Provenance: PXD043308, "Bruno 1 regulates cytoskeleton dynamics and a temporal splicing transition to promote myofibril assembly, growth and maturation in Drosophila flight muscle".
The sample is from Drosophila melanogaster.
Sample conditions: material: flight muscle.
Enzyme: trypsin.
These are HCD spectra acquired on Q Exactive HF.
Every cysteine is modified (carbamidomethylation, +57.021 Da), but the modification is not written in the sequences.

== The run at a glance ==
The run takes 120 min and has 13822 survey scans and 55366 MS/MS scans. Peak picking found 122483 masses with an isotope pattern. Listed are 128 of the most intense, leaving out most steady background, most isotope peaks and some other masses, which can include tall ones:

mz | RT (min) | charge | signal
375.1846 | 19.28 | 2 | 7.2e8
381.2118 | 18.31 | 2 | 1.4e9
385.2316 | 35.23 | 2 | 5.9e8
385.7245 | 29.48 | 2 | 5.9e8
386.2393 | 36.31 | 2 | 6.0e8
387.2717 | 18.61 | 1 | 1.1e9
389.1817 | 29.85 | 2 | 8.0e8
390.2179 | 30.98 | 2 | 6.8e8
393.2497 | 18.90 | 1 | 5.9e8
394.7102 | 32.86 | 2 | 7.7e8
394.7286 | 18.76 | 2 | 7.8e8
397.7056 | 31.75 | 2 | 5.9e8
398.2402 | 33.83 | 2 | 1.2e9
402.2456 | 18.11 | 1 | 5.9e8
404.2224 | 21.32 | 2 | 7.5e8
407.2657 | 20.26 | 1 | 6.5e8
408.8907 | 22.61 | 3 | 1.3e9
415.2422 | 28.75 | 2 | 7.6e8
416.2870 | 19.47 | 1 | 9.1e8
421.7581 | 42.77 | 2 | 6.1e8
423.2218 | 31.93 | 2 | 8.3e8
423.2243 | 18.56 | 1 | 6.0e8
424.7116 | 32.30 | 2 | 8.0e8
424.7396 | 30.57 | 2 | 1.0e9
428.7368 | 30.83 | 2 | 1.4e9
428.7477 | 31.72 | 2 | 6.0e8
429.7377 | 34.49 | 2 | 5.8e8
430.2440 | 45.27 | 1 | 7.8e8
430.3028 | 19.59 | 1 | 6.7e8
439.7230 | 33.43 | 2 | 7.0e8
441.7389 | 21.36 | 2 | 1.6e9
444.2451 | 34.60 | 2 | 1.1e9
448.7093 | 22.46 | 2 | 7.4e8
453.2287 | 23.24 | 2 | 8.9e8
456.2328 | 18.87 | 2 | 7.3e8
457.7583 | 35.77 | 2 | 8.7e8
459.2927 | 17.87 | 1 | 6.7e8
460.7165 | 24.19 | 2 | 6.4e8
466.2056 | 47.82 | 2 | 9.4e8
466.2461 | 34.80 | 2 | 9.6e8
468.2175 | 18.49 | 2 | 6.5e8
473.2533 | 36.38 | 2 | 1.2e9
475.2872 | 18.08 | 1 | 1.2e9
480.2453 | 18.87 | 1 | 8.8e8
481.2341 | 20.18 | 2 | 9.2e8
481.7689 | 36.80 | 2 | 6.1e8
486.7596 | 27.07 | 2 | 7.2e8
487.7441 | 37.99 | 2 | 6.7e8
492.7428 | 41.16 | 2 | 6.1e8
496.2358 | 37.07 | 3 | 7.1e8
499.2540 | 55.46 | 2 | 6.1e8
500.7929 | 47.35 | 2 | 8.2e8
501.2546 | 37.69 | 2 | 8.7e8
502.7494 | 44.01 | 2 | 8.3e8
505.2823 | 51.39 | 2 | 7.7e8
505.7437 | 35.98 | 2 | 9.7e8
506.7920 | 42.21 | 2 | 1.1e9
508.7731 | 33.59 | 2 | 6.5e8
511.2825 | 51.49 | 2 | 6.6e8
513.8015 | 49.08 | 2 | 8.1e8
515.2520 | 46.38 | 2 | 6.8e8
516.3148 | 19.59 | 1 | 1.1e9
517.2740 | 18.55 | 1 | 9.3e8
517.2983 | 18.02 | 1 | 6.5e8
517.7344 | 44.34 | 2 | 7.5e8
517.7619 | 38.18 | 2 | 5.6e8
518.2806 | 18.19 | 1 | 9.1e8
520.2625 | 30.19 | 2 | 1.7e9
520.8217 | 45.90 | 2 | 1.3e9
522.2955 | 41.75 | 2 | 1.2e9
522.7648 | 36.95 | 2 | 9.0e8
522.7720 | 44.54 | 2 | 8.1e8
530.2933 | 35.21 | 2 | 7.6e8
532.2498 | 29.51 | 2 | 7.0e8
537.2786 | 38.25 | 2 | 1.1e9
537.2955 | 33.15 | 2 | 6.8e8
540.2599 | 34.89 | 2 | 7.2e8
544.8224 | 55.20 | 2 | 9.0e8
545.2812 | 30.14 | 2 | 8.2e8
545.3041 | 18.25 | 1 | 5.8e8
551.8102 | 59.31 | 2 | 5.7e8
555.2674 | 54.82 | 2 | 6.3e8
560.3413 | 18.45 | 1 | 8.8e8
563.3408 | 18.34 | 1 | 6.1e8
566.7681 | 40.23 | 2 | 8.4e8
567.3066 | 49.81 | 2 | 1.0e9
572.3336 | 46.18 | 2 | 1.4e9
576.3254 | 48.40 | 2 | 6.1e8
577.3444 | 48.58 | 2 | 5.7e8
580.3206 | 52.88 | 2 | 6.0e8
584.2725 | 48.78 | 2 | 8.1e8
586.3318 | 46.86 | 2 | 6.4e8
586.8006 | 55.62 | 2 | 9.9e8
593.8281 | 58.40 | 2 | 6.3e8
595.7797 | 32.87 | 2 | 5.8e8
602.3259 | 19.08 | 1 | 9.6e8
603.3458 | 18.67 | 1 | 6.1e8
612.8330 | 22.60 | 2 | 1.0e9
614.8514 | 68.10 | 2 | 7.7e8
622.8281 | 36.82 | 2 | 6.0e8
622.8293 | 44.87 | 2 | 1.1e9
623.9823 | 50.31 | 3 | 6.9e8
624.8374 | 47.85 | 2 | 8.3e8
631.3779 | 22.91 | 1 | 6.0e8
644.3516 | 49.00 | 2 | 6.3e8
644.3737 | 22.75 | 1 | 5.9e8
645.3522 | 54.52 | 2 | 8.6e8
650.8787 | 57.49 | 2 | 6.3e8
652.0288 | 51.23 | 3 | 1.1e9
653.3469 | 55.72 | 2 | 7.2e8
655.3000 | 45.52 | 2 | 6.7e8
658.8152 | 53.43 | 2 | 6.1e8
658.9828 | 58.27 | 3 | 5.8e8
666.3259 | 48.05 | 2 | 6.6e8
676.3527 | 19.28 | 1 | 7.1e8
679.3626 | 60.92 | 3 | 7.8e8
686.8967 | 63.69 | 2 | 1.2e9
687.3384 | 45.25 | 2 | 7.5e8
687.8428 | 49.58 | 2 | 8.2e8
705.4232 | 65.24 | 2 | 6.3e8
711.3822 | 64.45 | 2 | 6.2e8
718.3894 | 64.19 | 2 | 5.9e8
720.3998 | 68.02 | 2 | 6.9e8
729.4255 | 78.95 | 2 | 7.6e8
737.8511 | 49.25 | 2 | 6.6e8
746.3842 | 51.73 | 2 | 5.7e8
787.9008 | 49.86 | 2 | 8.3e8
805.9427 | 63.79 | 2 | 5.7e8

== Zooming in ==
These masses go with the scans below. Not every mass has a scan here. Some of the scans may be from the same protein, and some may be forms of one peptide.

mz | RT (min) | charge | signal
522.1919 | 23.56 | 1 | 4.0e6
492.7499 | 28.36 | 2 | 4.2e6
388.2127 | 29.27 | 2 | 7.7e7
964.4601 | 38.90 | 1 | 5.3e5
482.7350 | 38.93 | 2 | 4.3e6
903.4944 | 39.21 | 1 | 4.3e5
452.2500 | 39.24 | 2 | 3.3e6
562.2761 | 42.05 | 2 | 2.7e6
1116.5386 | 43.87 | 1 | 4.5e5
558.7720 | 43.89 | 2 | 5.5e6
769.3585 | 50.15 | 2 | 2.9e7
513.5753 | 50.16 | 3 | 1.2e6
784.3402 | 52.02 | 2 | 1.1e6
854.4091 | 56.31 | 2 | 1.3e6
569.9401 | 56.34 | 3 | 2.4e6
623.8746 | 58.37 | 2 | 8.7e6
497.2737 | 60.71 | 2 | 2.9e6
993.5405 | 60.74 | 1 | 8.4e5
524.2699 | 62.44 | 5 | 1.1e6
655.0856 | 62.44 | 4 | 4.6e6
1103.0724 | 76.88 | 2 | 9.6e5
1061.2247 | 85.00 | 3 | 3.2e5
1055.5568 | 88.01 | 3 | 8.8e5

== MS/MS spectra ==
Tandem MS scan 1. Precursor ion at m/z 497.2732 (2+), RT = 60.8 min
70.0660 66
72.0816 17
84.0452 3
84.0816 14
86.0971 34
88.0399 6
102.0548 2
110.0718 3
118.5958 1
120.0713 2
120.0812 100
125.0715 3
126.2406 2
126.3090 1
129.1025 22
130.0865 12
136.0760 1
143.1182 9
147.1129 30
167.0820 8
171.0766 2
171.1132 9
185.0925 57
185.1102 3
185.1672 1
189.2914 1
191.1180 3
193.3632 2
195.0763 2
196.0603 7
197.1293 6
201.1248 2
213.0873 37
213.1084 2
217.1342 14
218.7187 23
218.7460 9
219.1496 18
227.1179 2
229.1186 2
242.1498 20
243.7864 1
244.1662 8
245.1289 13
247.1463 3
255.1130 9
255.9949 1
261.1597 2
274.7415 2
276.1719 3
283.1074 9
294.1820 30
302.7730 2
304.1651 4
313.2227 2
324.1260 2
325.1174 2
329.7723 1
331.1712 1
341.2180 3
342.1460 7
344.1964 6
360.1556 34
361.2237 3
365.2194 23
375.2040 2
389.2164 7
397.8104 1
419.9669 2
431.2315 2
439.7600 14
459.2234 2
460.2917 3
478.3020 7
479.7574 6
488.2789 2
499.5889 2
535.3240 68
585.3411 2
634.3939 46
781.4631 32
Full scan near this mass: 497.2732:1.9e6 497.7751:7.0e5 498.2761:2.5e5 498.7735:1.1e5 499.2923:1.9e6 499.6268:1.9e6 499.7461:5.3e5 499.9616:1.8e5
Peak identities:
  147.1129 y1 +K
  294.1820 y2 +F
  365.2194 y3 +A
  478.3020 y4 +L
  535.3240 y5 +G
  634.3939 y6 +V
  781.4631 y7 +F
  439.7600 y8++ +P
  213.0873 b2 +DP
  360.1556 b3 +F
  459.2234 b4 +V
  129.1025 y1-H2O
  130.0865 y1-NH3
  276.1719 y2-H2O
  460.2917 y4-H2O
  195.0763 b2-H2O
  342.1460 b3-H2O
  88.0399 a1
  185.0925 a2
  431.2315 a4
  143.1182 internal GL-CO
  171.1132 internal GL
  217.1342 internal PF-CO
  219.1496 internal FV-CO
  242.1498 internal GLA
  245.1289 internal PF
  247.1463 internal FV
  304.1651 internal FVG
  341.2180 internal VGLA
  344.1964 internal PFV
  389.2164 internal GLAF
  585.3411 internal PFVGLA
  70.0660 imm. P
  72.0816 imm. V
  84.0816 imm. K-NH3
  86.0971 imm. L/I
  120.0812 imm. F
Peptide: DPFVGLAFK (confidence 99%)
Protein: Elongation factor G, mitochondrial (mEFG1, Q9VM33)

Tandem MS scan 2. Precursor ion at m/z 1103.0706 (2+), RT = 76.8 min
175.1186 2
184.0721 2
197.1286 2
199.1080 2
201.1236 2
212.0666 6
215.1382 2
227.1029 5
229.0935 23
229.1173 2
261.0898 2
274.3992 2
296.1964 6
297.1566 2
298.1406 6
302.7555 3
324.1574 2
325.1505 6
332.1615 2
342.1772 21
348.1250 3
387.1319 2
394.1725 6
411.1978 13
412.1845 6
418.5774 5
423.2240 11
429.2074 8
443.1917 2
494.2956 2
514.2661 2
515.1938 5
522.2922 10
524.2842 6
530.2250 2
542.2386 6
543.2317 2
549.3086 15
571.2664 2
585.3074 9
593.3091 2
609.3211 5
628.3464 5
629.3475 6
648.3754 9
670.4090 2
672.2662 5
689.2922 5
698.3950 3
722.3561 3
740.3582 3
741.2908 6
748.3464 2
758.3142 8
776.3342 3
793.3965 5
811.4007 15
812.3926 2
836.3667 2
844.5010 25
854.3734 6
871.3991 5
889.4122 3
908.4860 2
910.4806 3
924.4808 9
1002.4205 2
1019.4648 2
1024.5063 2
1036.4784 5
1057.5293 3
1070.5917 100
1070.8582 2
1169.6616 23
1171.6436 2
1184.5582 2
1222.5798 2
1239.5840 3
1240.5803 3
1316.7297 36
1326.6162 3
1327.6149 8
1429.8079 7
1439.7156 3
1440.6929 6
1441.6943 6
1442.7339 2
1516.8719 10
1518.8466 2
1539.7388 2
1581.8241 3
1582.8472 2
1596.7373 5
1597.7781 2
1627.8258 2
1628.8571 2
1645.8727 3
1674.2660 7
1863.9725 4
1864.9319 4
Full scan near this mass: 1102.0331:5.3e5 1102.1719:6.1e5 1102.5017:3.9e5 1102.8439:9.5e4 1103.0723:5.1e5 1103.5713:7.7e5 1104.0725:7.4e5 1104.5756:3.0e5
Peak identities:
  549.3086 y5
  648.3754 y6 +V
  844.5010 y8 +PV
  1070.5917 y10 +PE
  1169.6616 y11 +V
  1316.7297 y12 +F
  1429.8079 y13 +I
  1645.8727 y15 +ES
  1863.9725 y17 +SM
  229.0935 b2 +NN
  342.1772 b3 +L
  429.2074 b4 +S
  689.2922 b6 +ME
  776.3342 b7 +S
  889.4122 b8 +I
  1036.4784 b9 +F
  1628.8571 y15-NH3
  212.0666 b2-NH3
  325.1505 b3-NH3
  411.1978 b4-H2O
  412.1845 b4-NH3
  542.2386 b5-H2O
  543.2317 b5-NH3
  672.2662 b6-NH3
  758.3142 b7-H2O
  871.3991 b8-H2O
  1019.4648 b9-NH3
  1440.6929 b13-H2O
  1539.7388 b14-H2O
  197.1286 internal VP
  199.1080 internal PE-CO
  201.1236 internal LS
  227.1029 internal PE
  261.0898 internal ME
  296.1964 internal PVV
  324.1574 internal PEP
  332.1615 internal LSM
  348.1250 internal SME
  423.2240 internal VPEP
  522.2922 internal PEPVV
  585.3074 internal PVVSMA
  609.3211 internal PEPVVS
  1441.6943 b13-H2O isotope
Peptide: NNLSMESIFVPEPVVSMAIK (confidence 99%)
Protein: Elongation factor G, mitochondrial (mEFG1, Q9VM33)

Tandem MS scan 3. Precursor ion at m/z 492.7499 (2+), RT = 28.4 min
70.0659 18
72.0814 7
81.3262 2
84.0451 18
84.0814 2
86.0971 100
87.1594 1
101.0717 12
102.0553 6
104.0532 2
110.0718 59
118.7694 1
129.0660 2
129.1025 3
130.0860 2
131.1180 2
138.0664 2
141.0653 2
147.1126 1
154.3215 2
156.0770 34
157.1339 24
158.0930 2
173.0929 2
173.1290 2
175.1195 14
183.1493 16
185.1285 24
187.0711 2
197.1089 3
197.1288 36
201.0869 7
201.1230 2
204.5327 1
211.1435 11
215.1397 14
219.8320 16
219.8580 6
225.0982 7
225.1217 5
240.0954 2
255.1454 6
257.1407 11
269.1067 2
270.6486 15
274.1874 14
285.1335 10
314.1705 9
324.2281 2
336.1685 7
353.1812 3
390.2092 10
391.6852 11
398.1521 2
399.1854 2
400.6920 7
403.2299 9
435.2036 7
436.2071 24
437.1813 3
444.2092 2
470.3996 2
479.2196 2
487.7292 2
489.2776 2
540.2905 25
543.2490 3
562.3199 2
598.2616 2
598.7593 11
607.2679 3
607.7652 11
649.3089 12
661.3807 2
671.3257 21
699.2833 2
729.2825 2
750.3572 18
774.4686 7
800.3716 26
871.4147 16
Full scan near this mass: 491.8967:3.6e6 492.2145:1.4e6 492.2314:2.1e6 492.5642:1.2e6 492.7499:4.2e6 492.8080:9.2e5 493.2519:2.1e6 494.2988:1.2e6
Peak identities:
  175.1195 y1 +R
  274.1874 y2 +V
  403.2299 y3 +E
  540.2905 y4 +H
  270.6486 y4++
  671.3257 y5 +M
  336.1685 y5++
  800.3716 y6 +E
  400.6920 y6++
  871.4147 y7 +A
  436.2071 y7++
  185.1285 b2 +IA
  314.1705 b3 +E
  158.0930 y1-NH3
  391.6852 y6-H2O++
  157.1339 a2
  173.0929 internal AE-CO
  201.0869 internal AE
  269.1067 internal MH
  398.1521 internal EMH
  72.0814 imm. V
  84.0451 imm. E-H2O
  86.0971 imm. L/I
  102.0553 imm. E
  104.0532 imm. M
  110.0718 imm. H
Peptide: IAEMHEVR (confidence 99%)
Protein: Elongation factor G, mitochondrial (mEFG1, Q9VM33)
Probable second peptide in the scan: ELQESHTCVTNR (3+), giving y3 390.2092, y4 489.2776, y5 649.3089, y6 750.3572

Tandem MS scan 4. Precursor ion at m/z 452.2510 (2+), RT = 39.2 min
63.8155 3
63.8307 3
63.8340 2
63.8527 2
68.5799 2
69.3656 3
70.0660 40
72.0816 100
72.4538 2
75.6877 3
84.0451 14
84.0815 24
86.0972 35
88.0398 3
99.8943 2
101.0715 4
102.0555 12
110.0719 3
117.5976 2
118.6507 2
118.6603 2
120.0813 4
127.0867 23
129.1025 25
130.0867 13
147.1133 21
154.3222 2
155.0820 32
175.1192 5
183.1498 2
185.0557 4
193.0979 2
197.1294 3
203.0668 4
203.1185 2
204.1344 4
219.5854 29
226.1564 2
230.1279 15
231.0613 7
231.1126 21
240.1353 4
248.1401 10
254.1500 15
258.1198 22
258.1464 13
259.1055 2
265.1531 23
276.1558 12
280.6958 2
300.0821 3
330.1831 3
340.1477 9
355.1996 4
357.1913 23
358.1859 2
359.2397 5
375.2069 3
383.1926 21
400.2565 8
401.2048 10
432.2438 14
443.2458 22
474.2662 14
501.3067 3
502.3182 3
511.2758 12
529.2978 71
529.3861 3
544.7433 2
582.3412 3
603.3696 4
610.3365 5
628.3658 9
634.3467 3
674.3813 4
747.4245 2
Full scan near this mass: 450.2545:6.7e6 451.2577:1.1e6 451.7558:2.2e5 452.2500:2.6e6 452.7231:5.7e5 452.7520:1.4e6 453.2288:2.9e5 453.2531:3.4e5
Peak identities:
  147.1133 y1 +K
  276.1558 y2 +E
  432.2438 y4 +GV
  529.2978 y5 +P
  265.1531 y5++
  628.3658 y6 +V
  375.2069 b3 +QFV
  129.1025 y1-H2O
  130.0867 y1-NH3
  258.1464 y2-H2O
  258.1198 b2-H2O
  259.1055 b2-NH3
  357.1913 b3-H2O
  610.3365 b6-H2O
  101.0715 a1
  248.1401 a2
  443.2458 p-H2O++
  127.0867 internal PG-CO
  155.0820 internal PG
  197.1294 internal VP
  254.1500 internal VPG
  383.1926 internal PGVE
  70.0660 imm. P
  72.0816 imm. V
  84.0451 imm. E-H2O
  84.0815 imm. K-NH3
  102.0555 imm. E
  120.0813 imm. F
Peptide: QFVPGVEK (confidence 95%)
Protein: Elongation factor G, mitochondrial (mEFG1, Q9VM33)

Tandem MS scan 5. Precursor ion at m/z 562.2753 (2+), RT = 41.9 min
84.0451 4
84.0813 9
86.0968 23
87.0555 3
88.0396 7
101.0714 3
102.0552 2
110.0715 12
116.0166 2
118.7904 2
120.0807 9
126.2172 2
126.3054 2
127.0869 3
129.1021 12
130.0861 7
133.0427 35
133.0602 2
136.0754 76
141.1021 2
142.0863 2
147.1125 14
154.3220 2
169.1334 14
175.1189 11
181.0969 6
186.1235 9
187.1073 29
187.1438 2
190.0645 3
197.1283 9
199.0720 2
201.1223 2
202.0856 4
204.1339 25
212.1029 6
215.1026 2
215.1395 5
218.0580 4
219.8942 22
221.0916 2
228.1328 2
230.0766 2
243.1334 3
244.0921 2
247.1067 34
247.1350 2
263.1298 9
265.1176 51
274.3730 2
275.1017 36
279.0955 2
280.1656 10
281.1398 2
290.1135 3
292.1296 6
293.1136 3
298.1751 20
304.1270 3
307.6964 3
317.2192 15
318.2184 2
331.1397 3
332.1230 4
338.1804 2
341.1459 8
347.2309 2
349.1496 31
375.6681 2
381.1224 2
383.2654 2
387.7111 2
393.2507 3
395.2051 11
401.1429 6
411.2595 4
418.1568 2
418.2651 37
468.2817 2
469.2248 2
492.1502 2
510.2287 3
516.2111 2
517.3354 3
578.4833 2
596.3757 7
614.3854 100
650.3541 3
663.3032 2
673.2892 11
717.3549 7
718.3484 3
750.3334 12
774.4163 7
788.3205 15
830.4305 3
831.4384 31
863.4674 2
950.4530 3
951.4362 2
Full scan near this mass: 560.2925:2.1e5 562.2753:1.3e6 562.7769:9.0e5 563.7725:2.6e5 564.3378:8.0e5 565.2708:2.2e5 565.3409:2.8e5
Peak identities:
  147.1125 y1 +K
  204.1339 y2 +G
  317.2192 y3 +L
  418.2651 y4 +T
  517.3354 y5 +V
  614.3854 y6 +P
  307.6964 y6++
  774.4163 y7 +C
  387.7111 y7++
  831.4384 y8 +G
  293.1136 b2 +EY
  129.1021 y1-H2O
  130.0861 y1-NH3
  186.1235 y2-H2O
  187.1073 y2-NH3
  596.3757 y6-H2O
  275.1017 b2-H2O
  332.1230 b3-H2O
  492.1502 b4-H2O
  102.0552 a1
  265.1176 a2
  169.1334 internal PV-CO
  187.1438 internal TL-CO
  190.0645 internal GC-CO
  197.1283 internal PV
  201.1223 internal VT
  215.1395 internal TL
  218.0580 internal GC
  221.0916 internal YG
  280.1656 internal PVT-H2O
  298.1751 internal PVT
  381.1224 internal YGC
  411.2595 internal PVTL
  468.2817 internal PVTLG
  84.0451 imm. E-H2O
  84.0813 imm. K-NH3
  86.0968 imm. L/I
  133.0427 imm. C(cam)
  136.0754 imm. Y
Peptide: EYGCPVTLGK (confidence 99%)
Protein: Elongation factor G, mitochondrial (mEFG1, Q9VM33)

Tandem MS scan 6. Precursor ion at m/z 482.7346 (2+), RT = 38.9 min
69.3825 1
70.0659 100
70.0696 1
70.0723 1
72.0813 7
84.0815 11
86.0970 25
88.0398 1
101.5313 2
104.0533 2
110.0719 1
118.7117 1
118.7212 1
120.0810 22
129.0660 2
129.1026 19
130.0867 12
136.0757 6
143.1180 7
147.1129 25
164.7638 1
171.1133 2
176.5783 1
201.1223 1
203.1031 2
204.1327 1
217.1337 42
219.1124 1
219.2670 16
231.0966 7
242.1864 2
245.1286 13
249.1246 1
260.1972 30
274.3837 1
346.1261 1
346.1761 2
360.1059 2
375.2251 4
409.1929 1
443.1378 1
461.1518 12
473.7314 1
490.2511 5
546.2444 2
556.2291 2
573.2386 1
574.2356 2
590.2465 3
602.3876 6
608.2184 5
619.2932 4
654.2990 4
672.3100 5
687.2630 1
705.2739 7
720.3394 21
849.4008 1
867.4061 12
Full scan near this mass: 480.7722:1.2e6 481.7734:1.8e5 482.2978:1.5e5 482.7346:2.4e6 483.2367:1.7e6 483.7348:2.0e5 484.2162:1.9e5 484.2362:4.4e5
Peak identities:
  147.1129 y1 +K
  260.1972 y2 +I
  375.2251 y3 +D
  490.2511 y4 +D
  619.2932 y5 +E
  720.3394 y6 +T
  867.4061 y7 +F
  245.1286 b2 +PF
  346.1761 b3 +T
  590.2465 b5 +ED
  705.2739 b6 +D
  129.1026 y1-H2O
  130.0867 y1-NH3
  242.1864 y2-H2O
  849.4008 y7-H2O
  687.2630 b6-H2O
  217.1337 a2
  473.7314 p-H2O++
  203.1031 internal TE-CO
  231.0966 internal TE
  249.1246 internal FT
  346.1261 internal TED
  360.1059 internal EDD
  461.1518 internal TEDD
  70.0659 imm. P
  84.0815 imm. K-NH3
  86.0970 imm. L/I
  88.0398 imm. D
  120.0810 imm. F
Peptide: PFTEDDIK (confidence 99%)
Protein: Elongation factor G, mitochondrial (mEFG1, Q9VM33)

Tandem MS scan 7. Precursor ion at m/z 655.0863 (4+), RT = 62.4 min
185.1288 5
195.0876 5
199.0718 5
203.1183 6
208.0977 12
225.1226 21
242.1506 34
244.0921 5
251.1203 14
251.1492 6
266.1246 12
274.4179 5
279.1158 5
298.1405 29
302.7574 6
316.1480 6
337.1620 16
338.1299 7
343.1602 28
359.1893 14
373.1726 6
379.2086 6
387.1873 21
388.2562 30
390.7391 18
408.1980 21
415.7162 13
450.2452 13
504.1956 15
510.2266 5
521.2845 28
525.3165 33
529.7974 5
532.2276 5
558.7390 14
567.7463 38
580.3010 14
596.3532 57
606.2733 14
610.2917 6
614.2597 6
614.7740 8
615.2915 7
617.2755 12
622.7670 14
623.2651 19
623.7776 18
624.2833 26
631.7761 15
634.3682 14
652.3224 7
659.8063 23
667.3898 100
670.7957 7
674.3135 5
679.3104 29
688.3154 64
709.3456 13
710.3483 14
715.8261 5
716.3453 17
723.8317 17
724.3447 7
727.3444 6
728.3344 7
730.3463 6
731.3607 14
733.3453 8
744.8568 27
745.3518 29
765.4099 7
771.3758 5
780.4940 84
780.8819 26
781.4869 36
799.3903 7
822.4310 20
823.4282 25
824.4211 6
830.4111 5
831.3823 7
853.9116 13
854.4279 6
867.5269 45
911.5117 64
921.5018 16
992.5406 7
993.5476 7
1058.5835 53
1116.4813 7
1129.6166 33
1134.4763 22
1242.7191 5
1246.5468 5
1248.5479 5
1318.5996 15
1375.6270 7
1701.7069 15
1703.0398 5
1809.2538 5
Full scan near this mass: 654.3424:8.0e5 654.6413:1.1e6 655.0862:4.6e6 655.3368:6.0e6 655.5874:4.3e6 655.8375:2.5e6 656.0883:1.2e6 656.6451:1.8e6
Peak identities:
  388.2562 y4
  525.3165 y5 +H
  596.3532 y6 +A
  667.3898 y7 +A
  390.7391 y8++ +L
  911.5117 y9 +M
  1058.5835 y10 +F
  529.7974 y10++
  1129.6166 y11 +A
  1242.7191 y12 +L
  242.1506 b2 +LQ
  373.1726 b7++
  387.1873 b11+++
  1375.6270 b13 +SE
  688.3154 b13++
  744.8568 b14++ +L
  853.9116 b16++ +AF
  824.4211 b24+++
  521.2845 y10-NH3++
  225.1226 b2-NH3
  615.2915 b12-NH3++
  679.3104 b13-H2O++
  771.3758 b15-H2O++
  185.1288 internal LA
  195.0876 internal GH
  244.0921 internal QD
  251.1203 internal FM-CO
  251.1492 internal HI
  266.1246 internal AHG
  279.1158 internal FM
  337.1620 internal AAHG
  379.2086 internal HGAI
  745.3518 b14++ isotope
Peptide: LQDGGHHIVDSSELAFMLAAHGAIK (confidence 99%)
Protein: Elongation factor G, mitochondrial (mEFG1, Q9VM33)

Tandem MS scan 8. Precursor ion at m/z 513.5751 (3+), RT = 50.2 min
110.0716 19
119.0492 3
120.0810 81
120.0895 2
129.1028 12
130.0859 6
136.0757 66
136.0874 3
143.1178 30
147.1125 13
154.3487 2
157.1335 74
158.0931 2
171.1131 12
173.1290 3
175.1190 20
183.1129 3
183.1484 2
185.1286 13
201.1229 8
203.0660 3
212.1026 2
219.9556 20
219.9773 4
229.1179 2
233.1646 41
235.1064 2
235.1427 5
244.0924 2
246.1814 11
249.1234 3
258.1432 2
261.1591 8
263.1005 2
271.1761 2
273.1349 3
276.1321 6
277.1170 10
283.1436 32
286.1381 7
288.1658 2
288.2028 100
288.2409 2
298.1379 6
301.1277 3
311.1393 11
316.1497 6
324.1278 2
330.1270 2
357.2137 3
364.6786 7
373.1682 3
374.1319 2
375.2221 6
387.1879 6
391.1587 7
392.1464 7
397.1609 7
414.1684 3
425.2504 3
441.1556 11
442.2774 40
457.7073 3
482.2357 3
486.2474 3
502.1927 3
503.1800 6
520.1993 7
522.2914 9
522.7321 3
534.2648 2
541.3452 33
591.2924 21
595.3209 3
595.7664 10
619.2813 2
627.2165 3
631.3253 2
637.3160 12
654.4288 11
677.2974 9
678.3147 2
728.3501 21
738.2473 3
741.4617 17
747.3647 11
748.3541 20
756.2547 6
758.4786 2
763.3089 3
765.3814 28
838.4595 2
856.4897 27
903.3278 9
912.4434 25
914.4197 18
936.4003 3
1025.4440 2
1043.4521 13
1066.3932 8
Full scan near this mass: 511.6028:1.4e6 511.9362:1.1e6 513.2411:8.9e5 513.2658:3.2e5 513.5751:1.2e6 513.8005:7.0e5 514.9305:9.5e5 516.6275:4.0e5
Peak identities:
  175.1190 y1 +R
  288.2028 y2 +I
  534.2648 y4 +MD
  591.2924 y5 +G
  728.3501 y6 +H
  364.6786 y6++
  914.4197 y8 +GE
  457.7073 y8++
  1043.4521 y9 +E
  595.7664 y10++ +F
  677.2974 y11++ +Y
  185.1286 b2 +AI
  158.0931 y1-NH3
  271.1761 y2-NH3
  1025.4440 y9-H2O
  157.1335 a2
  201.1229 internal DI-CO
  229.1179 internal DI
  249.1234 internal FE-CO
  277.1170 internal FE
  283.1436 internal YF-CO
  311.1393 internal YF
  324.1278 internal GEH
  441.1556 internal HGMD
  110.0716 imm. H
  120.0810 imm. F
  136.0757 imm. Y
Peptide: AIYFEGEHGMDIR via the M+1 peak (confidence 99%)
Protein: Elongation factor G, mitochondrial (mEFG1, Q9VM33)

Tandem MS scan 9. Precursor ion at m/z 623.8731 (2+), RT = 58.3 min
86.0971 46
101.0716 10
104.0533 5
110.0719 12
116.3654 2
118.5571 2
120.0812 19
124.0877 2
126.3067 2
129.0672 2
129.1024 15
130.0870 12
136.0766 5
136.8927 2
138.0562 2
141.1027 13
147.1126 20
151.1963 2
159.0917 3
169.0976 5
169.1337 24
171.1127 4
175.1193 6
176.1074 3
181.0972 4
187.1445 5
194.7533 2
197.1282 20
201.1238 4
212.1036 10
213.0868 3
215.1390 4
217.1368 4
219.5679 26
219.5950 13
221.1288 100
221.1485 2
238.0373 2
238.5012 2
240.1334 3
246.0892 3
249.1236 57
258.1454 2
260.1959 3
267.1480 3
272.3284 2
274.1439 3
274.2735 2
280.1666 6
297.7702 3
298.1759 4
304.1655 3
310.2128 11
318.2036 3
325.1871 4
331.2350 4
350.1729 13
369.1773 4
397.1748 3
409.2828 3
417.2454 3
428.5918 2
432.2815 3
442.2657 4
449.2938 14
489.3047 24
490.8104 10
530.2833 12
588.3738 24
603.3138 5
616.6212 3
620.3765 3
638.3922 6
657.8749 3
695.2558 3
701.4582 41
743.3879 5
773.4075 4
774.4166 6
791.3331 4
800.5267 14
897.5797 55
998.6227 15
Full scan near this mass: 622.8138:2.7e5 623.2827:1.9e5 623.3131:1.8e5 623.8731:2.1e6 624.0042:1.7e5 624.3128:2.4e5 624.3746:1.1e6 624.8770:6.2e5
Peak identities:
  147.1126 y1 +K
  260.1959 y2 +L
  331.2350 y3 +A
  432.2815 y4 +T
  489.3047 y5 +G
  588.3738 y6 +V
  701.4582 y7 +L
  800.5267 y8 +V
  897.5797 y9 +P
  449.2938 y9++
  998.6227 y10 +T
  249.1236 b2 +TF
  350.1729 b3 +T
  129.1024 y1-H2O
  130.0870 y1-NH3
  490.8104 y10-H2O++
  221.1288 a2
  169.1337 internal PV-CO
  197.1282 internal PV
  240.1334 internal VGT-H2O
  258.1454 internal VGT
  280.1666 internal TPV-H2O
  298.1759 internal TPV
  310.2128 internal PVL
  409.2828 internal PVLV
  86.0971 imm. L/I
  120.0812 imm. F
Peptide: TFTPVLVGTALK (confidence 99%)
Protein: Elongation factor G, mitochondrial (mEFG1, Q9VM33)

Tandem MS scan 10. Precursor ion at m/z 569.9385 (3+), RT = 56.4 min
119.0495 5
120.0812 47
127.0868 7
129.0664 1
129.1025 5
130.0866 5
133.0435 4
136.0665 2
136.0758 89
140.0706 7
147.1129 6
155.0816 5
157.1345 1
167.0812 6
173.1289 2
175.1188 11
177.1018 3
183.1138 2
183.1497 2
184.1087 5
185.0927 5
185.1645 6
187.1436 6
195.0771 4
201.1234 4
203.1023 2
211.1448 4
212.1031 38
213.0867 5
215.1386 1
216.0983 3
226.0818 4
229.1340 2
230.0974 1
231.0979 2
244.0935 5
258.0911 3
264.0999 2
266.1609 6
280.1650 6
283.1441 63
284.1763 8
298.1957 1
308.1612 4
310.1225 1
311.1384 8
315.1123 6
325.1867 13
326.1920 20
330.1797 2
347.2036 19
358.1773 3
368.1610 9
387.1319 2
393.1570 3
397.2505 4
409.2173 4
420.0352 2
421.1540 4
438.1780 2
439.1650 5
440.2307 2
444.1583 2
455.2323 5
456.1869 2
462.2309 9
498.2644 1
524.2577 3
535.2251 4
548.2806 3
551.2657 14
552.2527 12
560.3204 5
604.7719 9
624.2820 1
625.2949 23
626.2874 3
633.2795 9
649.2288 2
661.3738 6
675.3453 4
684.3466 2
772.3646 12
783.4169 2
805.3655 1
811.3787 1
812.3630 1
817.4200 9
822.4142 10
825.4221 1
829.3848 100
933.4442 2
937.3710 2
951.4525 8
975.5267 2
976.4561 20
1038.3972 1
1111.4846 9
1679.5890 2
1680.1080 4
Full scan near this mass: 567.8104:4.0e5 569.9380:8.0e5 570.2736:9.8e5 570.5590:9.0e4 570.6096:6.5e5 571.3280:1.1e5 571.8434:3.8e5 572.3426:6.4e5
Peak identities:
  147.1129 y1 +K
  284.1763 y2 +H
  397.2505 y3 +L
  560.3204 y4 +Y
  675.3453 y5 +D
  822.4142 y6 +F
  951.4525 y7 +E
  1111.4846 y8 +C
  604.7719 y9++ +P
  633.2795 y10++ +G
  231.0979 b2 +ET
  129.1025 y1-H2O
  130.0866 y1-NH3
  266.1609 y2-H2O
  933.4442 y7-H2O
  624.2820 y10-H2O++
  213.0867 b2-H2O
  203.1023 a2
  315.1123 internal GPC
  387.1319 internal PCE
  649.2288 internal PCEFD
  120.0812 imm. F
  133.0435 imm. C(cam)
  136.0758 imm. Y
Peptide: ETLVGPCEFDYLHK (confidence 99%)
Protein: Elongation factor G, mitochondrial (mEFG1, Q9VM33)

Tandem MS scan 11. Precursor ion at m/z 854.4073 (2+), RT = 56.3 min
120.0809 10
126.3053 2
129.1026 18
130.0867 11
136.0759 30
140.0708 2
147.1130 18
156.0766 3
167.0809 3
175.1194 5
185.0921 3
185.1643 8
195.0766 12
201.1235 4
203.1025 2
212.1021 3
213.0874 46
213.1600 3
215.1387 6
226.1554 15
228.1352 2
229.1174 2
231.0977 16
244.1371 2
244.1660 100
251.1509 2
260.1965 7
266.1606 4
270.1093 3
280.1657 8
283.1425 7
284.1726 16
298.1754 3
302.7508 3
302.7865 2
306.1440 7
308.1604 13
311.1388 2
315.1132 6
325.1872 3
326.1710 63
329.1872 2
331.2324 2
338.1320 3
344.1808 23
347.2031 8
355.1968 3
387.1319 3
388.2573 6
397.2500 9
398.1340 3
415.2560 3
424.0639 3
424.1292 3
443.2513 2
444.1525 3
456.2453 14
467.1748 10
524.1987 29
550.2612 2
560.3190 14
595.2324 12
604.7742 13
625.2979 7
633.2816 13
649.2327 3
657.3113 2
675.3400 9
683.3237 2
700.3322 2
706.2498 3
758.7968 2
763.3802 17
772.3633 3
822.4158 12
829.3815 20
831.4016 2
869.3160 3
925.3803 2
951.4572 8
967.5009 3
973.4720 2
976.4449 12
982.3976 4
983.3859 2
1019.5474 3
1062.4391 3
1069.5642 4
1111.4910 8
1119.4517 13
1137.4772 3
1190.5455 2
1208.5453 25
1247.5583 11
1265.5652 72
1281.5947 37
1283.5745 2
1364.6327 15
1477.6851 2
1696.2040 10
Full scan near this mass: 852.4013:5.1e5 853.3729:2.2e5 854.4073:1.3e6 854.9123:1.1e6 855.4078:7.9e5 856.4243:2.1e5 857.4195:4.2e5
Same neutral mass as scan 10, in a different charge state and at about the same time. Recurring here: that scan's y3, y4, y5, y6, y7, y8, y9++ and y10++.
Peak identities:
  147.1130 y1 +K
  284.1726 y2 +H
  397.2500 y3 +L
  560.3190 y4 +Y
  675.3400 y5 +D
  822.4158 y6 +F
  951.4572 y7 +E
  1111.4910 y8 +C
  1208.5453 y9 +P
  604.7742 y9++
  1265.5652 y10 +G
  633.2816 y10++
  1364.6327 y11 +V
  231.0977 b2 +ET
  344.1808 b3 +L
  443.2513 b4 +V
  129.1026 y1-H2O
  130.0867 y1-NH3
  266.1606 y2-H2O
  1190.5455 y9-H2O
  1247.5583 y10-H2O
  213.0874 b2-H2O
  326.1710 b3-H2O
  203.1025 a2
  415.2560 a4
  185.1643 internal LV-CO
  213.1600 internal LV
  215.1387 internal TL
  251.1509 internal LH
  315.1132 internal GPC
  387.1319 internal PCE
  444.1525 internal GPCE
  649.2327 internal PCEFD
  120.0809 imm. F
  136.0759 imm. Y
Peptide: ETLVGPCEFDYLHK (confidence 99%)
Protein: Elongation factor G, mitochondrial (mEFG1, Q9VM33)

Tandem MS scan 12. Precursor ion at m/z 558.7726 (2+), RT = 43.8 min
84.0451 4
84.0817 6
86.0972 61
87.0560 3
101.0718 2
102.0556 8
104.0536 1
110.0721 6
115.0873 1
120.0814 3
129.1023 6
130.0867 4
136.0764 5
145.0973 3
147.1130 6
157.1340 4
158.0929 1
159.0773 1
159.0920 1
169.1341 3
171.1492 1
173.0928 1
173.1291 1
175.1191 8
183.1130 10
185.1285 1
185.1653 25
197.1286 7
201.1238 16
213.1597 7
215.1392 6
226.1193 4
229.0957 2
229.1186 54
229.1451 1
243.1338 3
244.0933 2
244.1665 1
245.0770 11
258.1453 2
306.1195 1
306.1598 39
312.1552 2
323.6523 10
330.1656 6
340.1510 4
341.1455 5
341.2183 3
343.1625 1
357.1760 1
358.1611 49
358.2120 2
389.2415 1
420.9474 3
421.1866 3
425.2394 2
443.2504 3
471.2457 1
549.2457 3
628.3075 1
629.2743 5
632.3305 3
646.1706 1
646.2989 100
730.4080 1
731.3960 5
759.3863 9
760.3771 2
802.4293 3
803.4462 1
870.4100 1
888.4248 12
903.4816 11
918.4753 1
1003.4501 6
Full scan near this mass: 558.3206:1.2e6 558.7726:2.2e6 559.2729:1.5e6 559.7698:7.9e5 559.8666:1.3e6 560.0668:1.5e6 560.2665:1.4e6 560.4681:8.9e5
Peak identities:
  175.1191 y1 +R
  306.1598 y2 +M
  421.1866 y3 +D
  549.2457 y4 +Q
  646.2989 y5 +P
  323.6523 y5++
  759.3863 y6 +I
  888.4248 y7 +E
  1003.4501 y8 +D
  229.1186 b2 +LD
  358.1611 b3 +E
  471.2457 b4 +I
  158.0929 y1-NH3
  629.2743 y5-NH3
  870.4100 y7-H2O
  340.1510 b3-H2O
  201.1238 a2
  330.1656 a3
  443.2504 a4
  215.1392 internal EI-CO
  226.1193 internal PQ
  243.1338 internal EI
  244.0933 internal QD
  245.0770 internal DE
  341.1455 internal PQD
  84.0451 imm. E-H2O
  86.0972 imm. L/I
  101.0718 imm. Q
  102.0556 imm. E
  104.0536 imm. M
Peptide: LDEIPQDMR (confidence 99%)
Protein: Elongation factor G, mitochondrial (mEFG1, Q9VM33)

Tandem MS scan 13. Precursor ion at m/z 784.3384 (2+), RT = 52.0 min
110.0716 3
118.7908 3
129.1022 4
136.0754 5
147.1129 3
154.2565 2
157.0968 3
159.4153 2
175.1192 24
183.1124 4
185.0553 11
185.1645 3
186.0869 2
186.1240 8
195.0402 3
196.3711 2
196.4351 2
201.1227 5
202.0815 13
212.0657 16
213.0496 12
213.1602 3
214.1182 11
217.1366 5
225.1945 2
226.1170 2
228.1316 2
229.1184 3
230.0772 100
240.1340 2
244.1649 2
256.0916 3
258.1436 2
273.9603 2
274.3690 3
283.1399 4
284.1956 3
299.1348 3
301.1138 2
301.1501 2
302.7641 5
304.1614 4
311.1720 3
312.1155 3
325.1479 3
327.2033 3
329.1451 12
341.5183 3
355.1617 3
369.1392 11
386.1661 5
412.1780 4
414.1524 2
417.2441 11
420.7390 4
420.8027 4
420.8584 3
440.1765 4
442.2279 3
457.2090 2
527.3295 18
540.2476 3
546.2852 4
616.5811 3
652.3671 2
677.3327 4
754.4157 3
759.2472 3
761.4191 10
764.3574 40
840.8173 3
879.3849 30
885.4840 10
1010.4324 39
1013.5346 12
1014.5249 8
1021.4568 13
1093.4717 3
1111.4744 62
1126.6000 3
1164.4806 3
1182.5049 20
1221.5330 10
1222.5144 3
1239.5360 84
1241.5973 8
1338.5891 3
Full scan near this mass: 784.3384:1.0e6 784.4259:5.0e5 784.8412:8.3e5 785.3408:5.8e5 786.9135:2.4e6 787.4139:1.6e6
Peak identities:
  175.1192 y1 +R
  304.1614 y2 +E
  417.2441 y3 +L
  546.2852 y4 +E
  677.3327 y5 +M
  764.3574 y6 +S
  879.3849 y7 +D
  1010.4324 y8 +M
  1111.4744 y9 +T
  1182.5049 y10 +A
  1239.5360 y11 +G
  1338.5891 y12 +V
  230.0772 b2 +DN
  329.1451 b3 +V
  386.1661 b4 +G
  457.2090 b5 +A
  1093.4717 y9-H2O
  1164.4806 y10-H2O
  1221.5330 y11-H2O
  1222.5144 y11-NH3
  212.0657 b2-H2O
  213.0496 b2-NH3
  312.1155 b3-NH3
  369.1392 b4-NH3
  440.1765 b5-NH3
  540.2476 b6-H2O
  202.0815 a2
  301.1501 a3
  129.1022 internal VG-CO
  157.0968 internal VG
  186.1240 internal NV-CO
  214.1182 internal NV
  228.1316 internal VGA
Peptide: DNVGATMDSMELER (confidence 99%)
Protein: Elongation factor G, mitochondrial (mEFG1, Q9VM33)

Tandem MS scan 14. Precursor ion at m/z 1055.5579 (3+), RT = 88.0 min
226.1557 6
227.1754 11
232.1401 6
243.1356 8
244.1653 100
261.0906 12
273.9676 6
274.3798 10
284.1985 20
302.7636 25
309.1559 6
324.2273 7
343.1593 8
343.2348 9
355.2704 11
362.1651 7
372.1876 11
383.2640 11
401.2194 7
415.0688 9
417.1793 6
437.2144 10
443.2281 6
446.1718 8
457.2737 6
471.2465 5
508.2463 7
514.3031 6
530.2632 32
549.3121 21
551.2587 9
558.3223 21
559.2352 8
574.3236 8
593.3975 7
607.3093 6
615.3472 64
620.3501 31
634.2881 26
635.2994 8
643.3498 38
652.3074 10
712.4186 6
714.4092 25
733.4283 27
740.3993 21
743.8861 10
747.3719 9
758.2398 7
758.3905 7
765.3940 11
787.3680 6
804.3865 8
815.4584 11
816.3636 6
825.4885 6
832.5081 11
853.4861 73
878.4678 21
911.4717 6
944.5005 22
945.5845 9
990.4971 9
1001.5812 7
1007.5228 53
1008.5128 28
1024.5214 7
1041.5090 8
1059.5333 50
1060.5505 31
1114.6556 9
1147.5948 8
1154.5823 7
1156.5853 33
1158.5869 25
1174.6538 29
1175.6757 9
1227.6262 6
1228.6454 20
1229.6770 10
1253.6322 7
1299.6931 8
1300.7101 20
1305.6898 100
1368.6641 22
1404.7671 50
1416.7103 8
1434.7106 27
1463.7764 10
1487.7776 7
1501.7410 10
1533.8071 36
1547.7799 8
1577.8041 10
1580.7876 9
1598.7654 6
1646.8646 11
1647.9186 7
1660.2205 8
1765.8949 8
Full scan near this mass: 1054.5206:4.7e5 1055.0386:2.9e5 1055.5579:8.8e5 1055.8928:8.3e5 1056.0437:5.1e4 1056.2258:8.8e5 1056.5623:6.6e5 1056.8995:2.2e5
Peak identities:
  244.1653 y2 +PK
  343.2348 y3 +V
  457.2737 y4 +N
  558.3223 y5 +T
  615.3472 y6 +G
  714.4092 y7 +V
  815.4584 y8 +T
  944.5005 y9 +E
  1059.5333 y10 +D
  530.2632 y10++
  1158.5869 y11 +V
  1305.6898 y12 +F
  1434.7106 y13 +E
  1547.7799 y14 +L
  1156.5853 y21++
  227.1754 b2 +II
  284.1985 b3 +G
  383.2640 b4 +V
  514.3031 b5 +M
  643.3498 b6 +E
  740.3993 b7 +P
  853.4861 b8 +L
  226.1557 y2-H2O
  1041.5090 y10-H2O
  1416.7103 y13-H2O
  765.3940 y14-H2O++
  1147.5948 y21-H2O++
  1487.7776 b14-NH3
  355.2704 a4
  825.4885 a8
  243.1356 internal LE
  261.0906 internal ME
  309.1559 internal PPN
  372.1876 internal VGTN
  401.2194 internal IGVM
  417.1793 internal GVME
  437.2144 internal PPNQ
  551.2587 internal PPNQN
  652.3074 internal PPNQNT
Peptide: IIGVMEPLPPNQNTLLEFVDETVGTNVPK (confidence 99%)
Protein: Elongation factor G, mitochondrial (mEFG1, Q9VM33)

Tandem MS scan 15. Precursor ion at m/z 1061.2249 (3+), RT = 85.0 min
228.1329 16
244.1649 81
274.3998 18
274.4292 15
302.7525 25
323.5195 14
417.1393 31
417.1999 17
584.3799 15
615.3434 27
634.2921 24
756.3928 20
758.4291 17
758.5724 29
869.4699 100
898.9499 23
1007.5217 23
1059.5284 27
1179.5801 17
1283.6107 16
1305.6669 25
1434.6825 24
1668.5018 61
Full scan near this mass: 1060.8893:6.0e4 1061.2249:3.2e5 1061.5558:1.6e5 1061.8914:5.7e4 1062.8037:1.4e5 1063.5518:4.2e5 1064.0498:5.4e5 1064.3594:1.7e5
Peak identities:
  244.1649 y2 +PK
  615.3434 y6
  1059.5284 y10
  756.3928 b7
  869.4699 b8 +L
Peptide: IIGVM(+15.99)EPLPPNQNTLLEFVDETVGTNVPK via the M+1 peak (confidence 85%) or something unlisted (confidence 15%)
Protein: Elongation factor G, mitochondrial (mEFG1, Q9VM33)

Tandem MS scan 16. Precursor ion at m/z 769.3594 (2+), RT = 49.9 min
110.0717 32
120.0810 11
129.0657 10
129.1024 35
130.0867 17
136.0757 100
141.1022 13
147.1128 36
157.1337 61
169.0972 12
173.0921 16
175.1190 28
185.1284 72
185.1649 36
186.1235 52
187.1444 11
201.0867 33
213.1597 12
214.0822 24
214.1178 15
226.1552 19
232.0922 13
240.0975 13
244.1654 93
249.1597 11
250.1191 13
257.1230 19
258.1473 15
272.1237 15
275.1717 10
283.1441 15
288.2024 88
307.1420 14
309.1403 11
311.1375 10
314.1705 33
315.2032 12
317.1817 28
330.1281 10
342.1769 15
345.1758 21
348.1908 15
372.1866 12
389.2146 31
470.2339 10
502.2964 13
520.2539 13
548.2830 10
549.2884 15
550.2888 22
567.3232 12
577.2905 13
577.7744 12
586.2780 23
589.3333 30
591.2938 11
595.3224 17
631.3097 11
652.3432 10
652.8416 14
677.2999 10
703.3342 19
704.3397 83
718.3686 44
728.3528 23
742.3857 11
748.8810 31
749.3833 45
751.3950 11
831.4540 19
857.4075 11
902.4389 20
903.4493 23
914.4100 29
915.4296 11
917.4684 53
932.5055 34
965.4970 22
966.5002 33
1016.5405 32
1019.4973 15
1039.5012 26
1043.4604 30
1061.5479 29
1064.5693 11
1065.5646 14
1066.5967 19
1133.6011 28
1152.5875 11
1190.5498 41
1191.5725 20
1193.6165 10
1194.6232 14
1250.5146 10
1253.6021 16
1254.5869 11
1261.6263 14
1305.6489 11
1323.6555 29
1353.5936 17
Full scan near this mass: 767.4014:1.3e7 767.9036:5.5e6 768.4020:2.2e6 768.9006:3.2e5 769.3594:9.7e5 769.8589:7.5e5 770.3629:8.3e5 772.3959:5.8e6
Peak identities:
  175.1190 y1 +R
  288.2024 y2 +I
  591.2938 y5 +GMD
  728.3528 y6 +H
  914.4100 y8 +GE
  1043.4604 y9 +E
  1353.5936 y11 +YF
  677.2999 y11++
  185.1284 b2 +AI
  348.1908 b3 +Y
  1250.5146 b11
  157.1337 a2
  110.0717 imm. H
  120.0810 imm. F
  136.0757 imm. Y
Peptide: AIYFEGEHGMDIR (confidence 99%)
Protein: Elongation factor G, mitochondrial (mEFG1, Q9VM33)

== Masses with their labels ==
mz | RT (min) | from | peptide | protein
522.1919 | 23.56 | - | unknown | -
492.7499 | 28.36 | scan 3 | IAEMHEVR | mEFG1
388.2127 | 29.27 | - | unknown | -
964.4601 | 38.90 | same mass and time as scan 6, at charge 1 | PFTEDDIK | mEFG1
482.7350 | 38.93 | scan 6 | PFTEDDIK | mEFG1
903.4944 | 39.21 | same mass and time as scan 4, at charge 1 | QFVPGVEK | mEFG1
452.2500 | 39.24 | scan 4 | QFVPGVEK | mEFG1
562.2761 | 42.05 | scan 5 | EYGCPVTLGK | mEFG1
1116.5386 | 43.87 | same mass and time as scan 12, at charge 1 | LDEIPQDMR | mEFG1
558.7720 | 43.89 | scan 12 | LDEIPQDMR | mEFG1
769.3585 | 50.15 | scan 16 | AIYFEGEHGMDIR | mEFG1
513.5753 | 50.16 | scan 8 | AIYFEGEHGMDIR via the M+1 peak | mEFG1
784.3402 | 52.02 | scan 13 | DNVGATMDSMELER | mEFG1
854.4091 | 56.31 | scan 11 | ETLVGPCEFDYLHK | mEFG1
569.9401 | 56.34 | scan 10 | ETLVGPCEFDYLHK | mEFG1
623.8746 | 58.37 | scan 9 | TFTPVLVGTALK | mEFG1
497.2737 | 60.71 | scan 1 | DPFVGLAFK | mEFG1
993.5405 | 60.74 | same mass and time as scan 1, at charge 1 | DPFVGLAFK | mEFG1
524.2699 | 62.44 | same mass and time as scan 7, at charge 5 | LQDGGHHIVDSSELAFMLAAHGAIK | mEFG1
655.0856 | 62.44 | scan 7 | LQDGGHHIVDSSELAFMLAAHGAIK | mEFG1
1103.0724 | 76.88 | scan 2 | NNLSMESIFVPEPVVSMAIK | mEFG1
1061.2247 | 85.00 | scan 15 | IIGVM(+15.99)EPLPPNQNTLLEFVDETVGTNVPK via the M+1 peak | mEFG1
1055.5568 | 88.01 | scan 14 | IIGVMEPLPPNQNTLLEFVDETVGTNVPK | mEFG1

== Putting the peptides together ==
- Scans 1, 2, 3, 4, 5, 6, 7, 8, 9, 10, 11, 12, 13, 14, 15 and 16: 13 peptides of Elongation factor G, mitochondrial (mEFG1, Q9VM33). These scans cover residues 69-76, 79-92, 218-239, 269-276, 287-298, 345-353, 431-450, 505-514, 521-534, 546-582 and 605-629 of its 745 residues.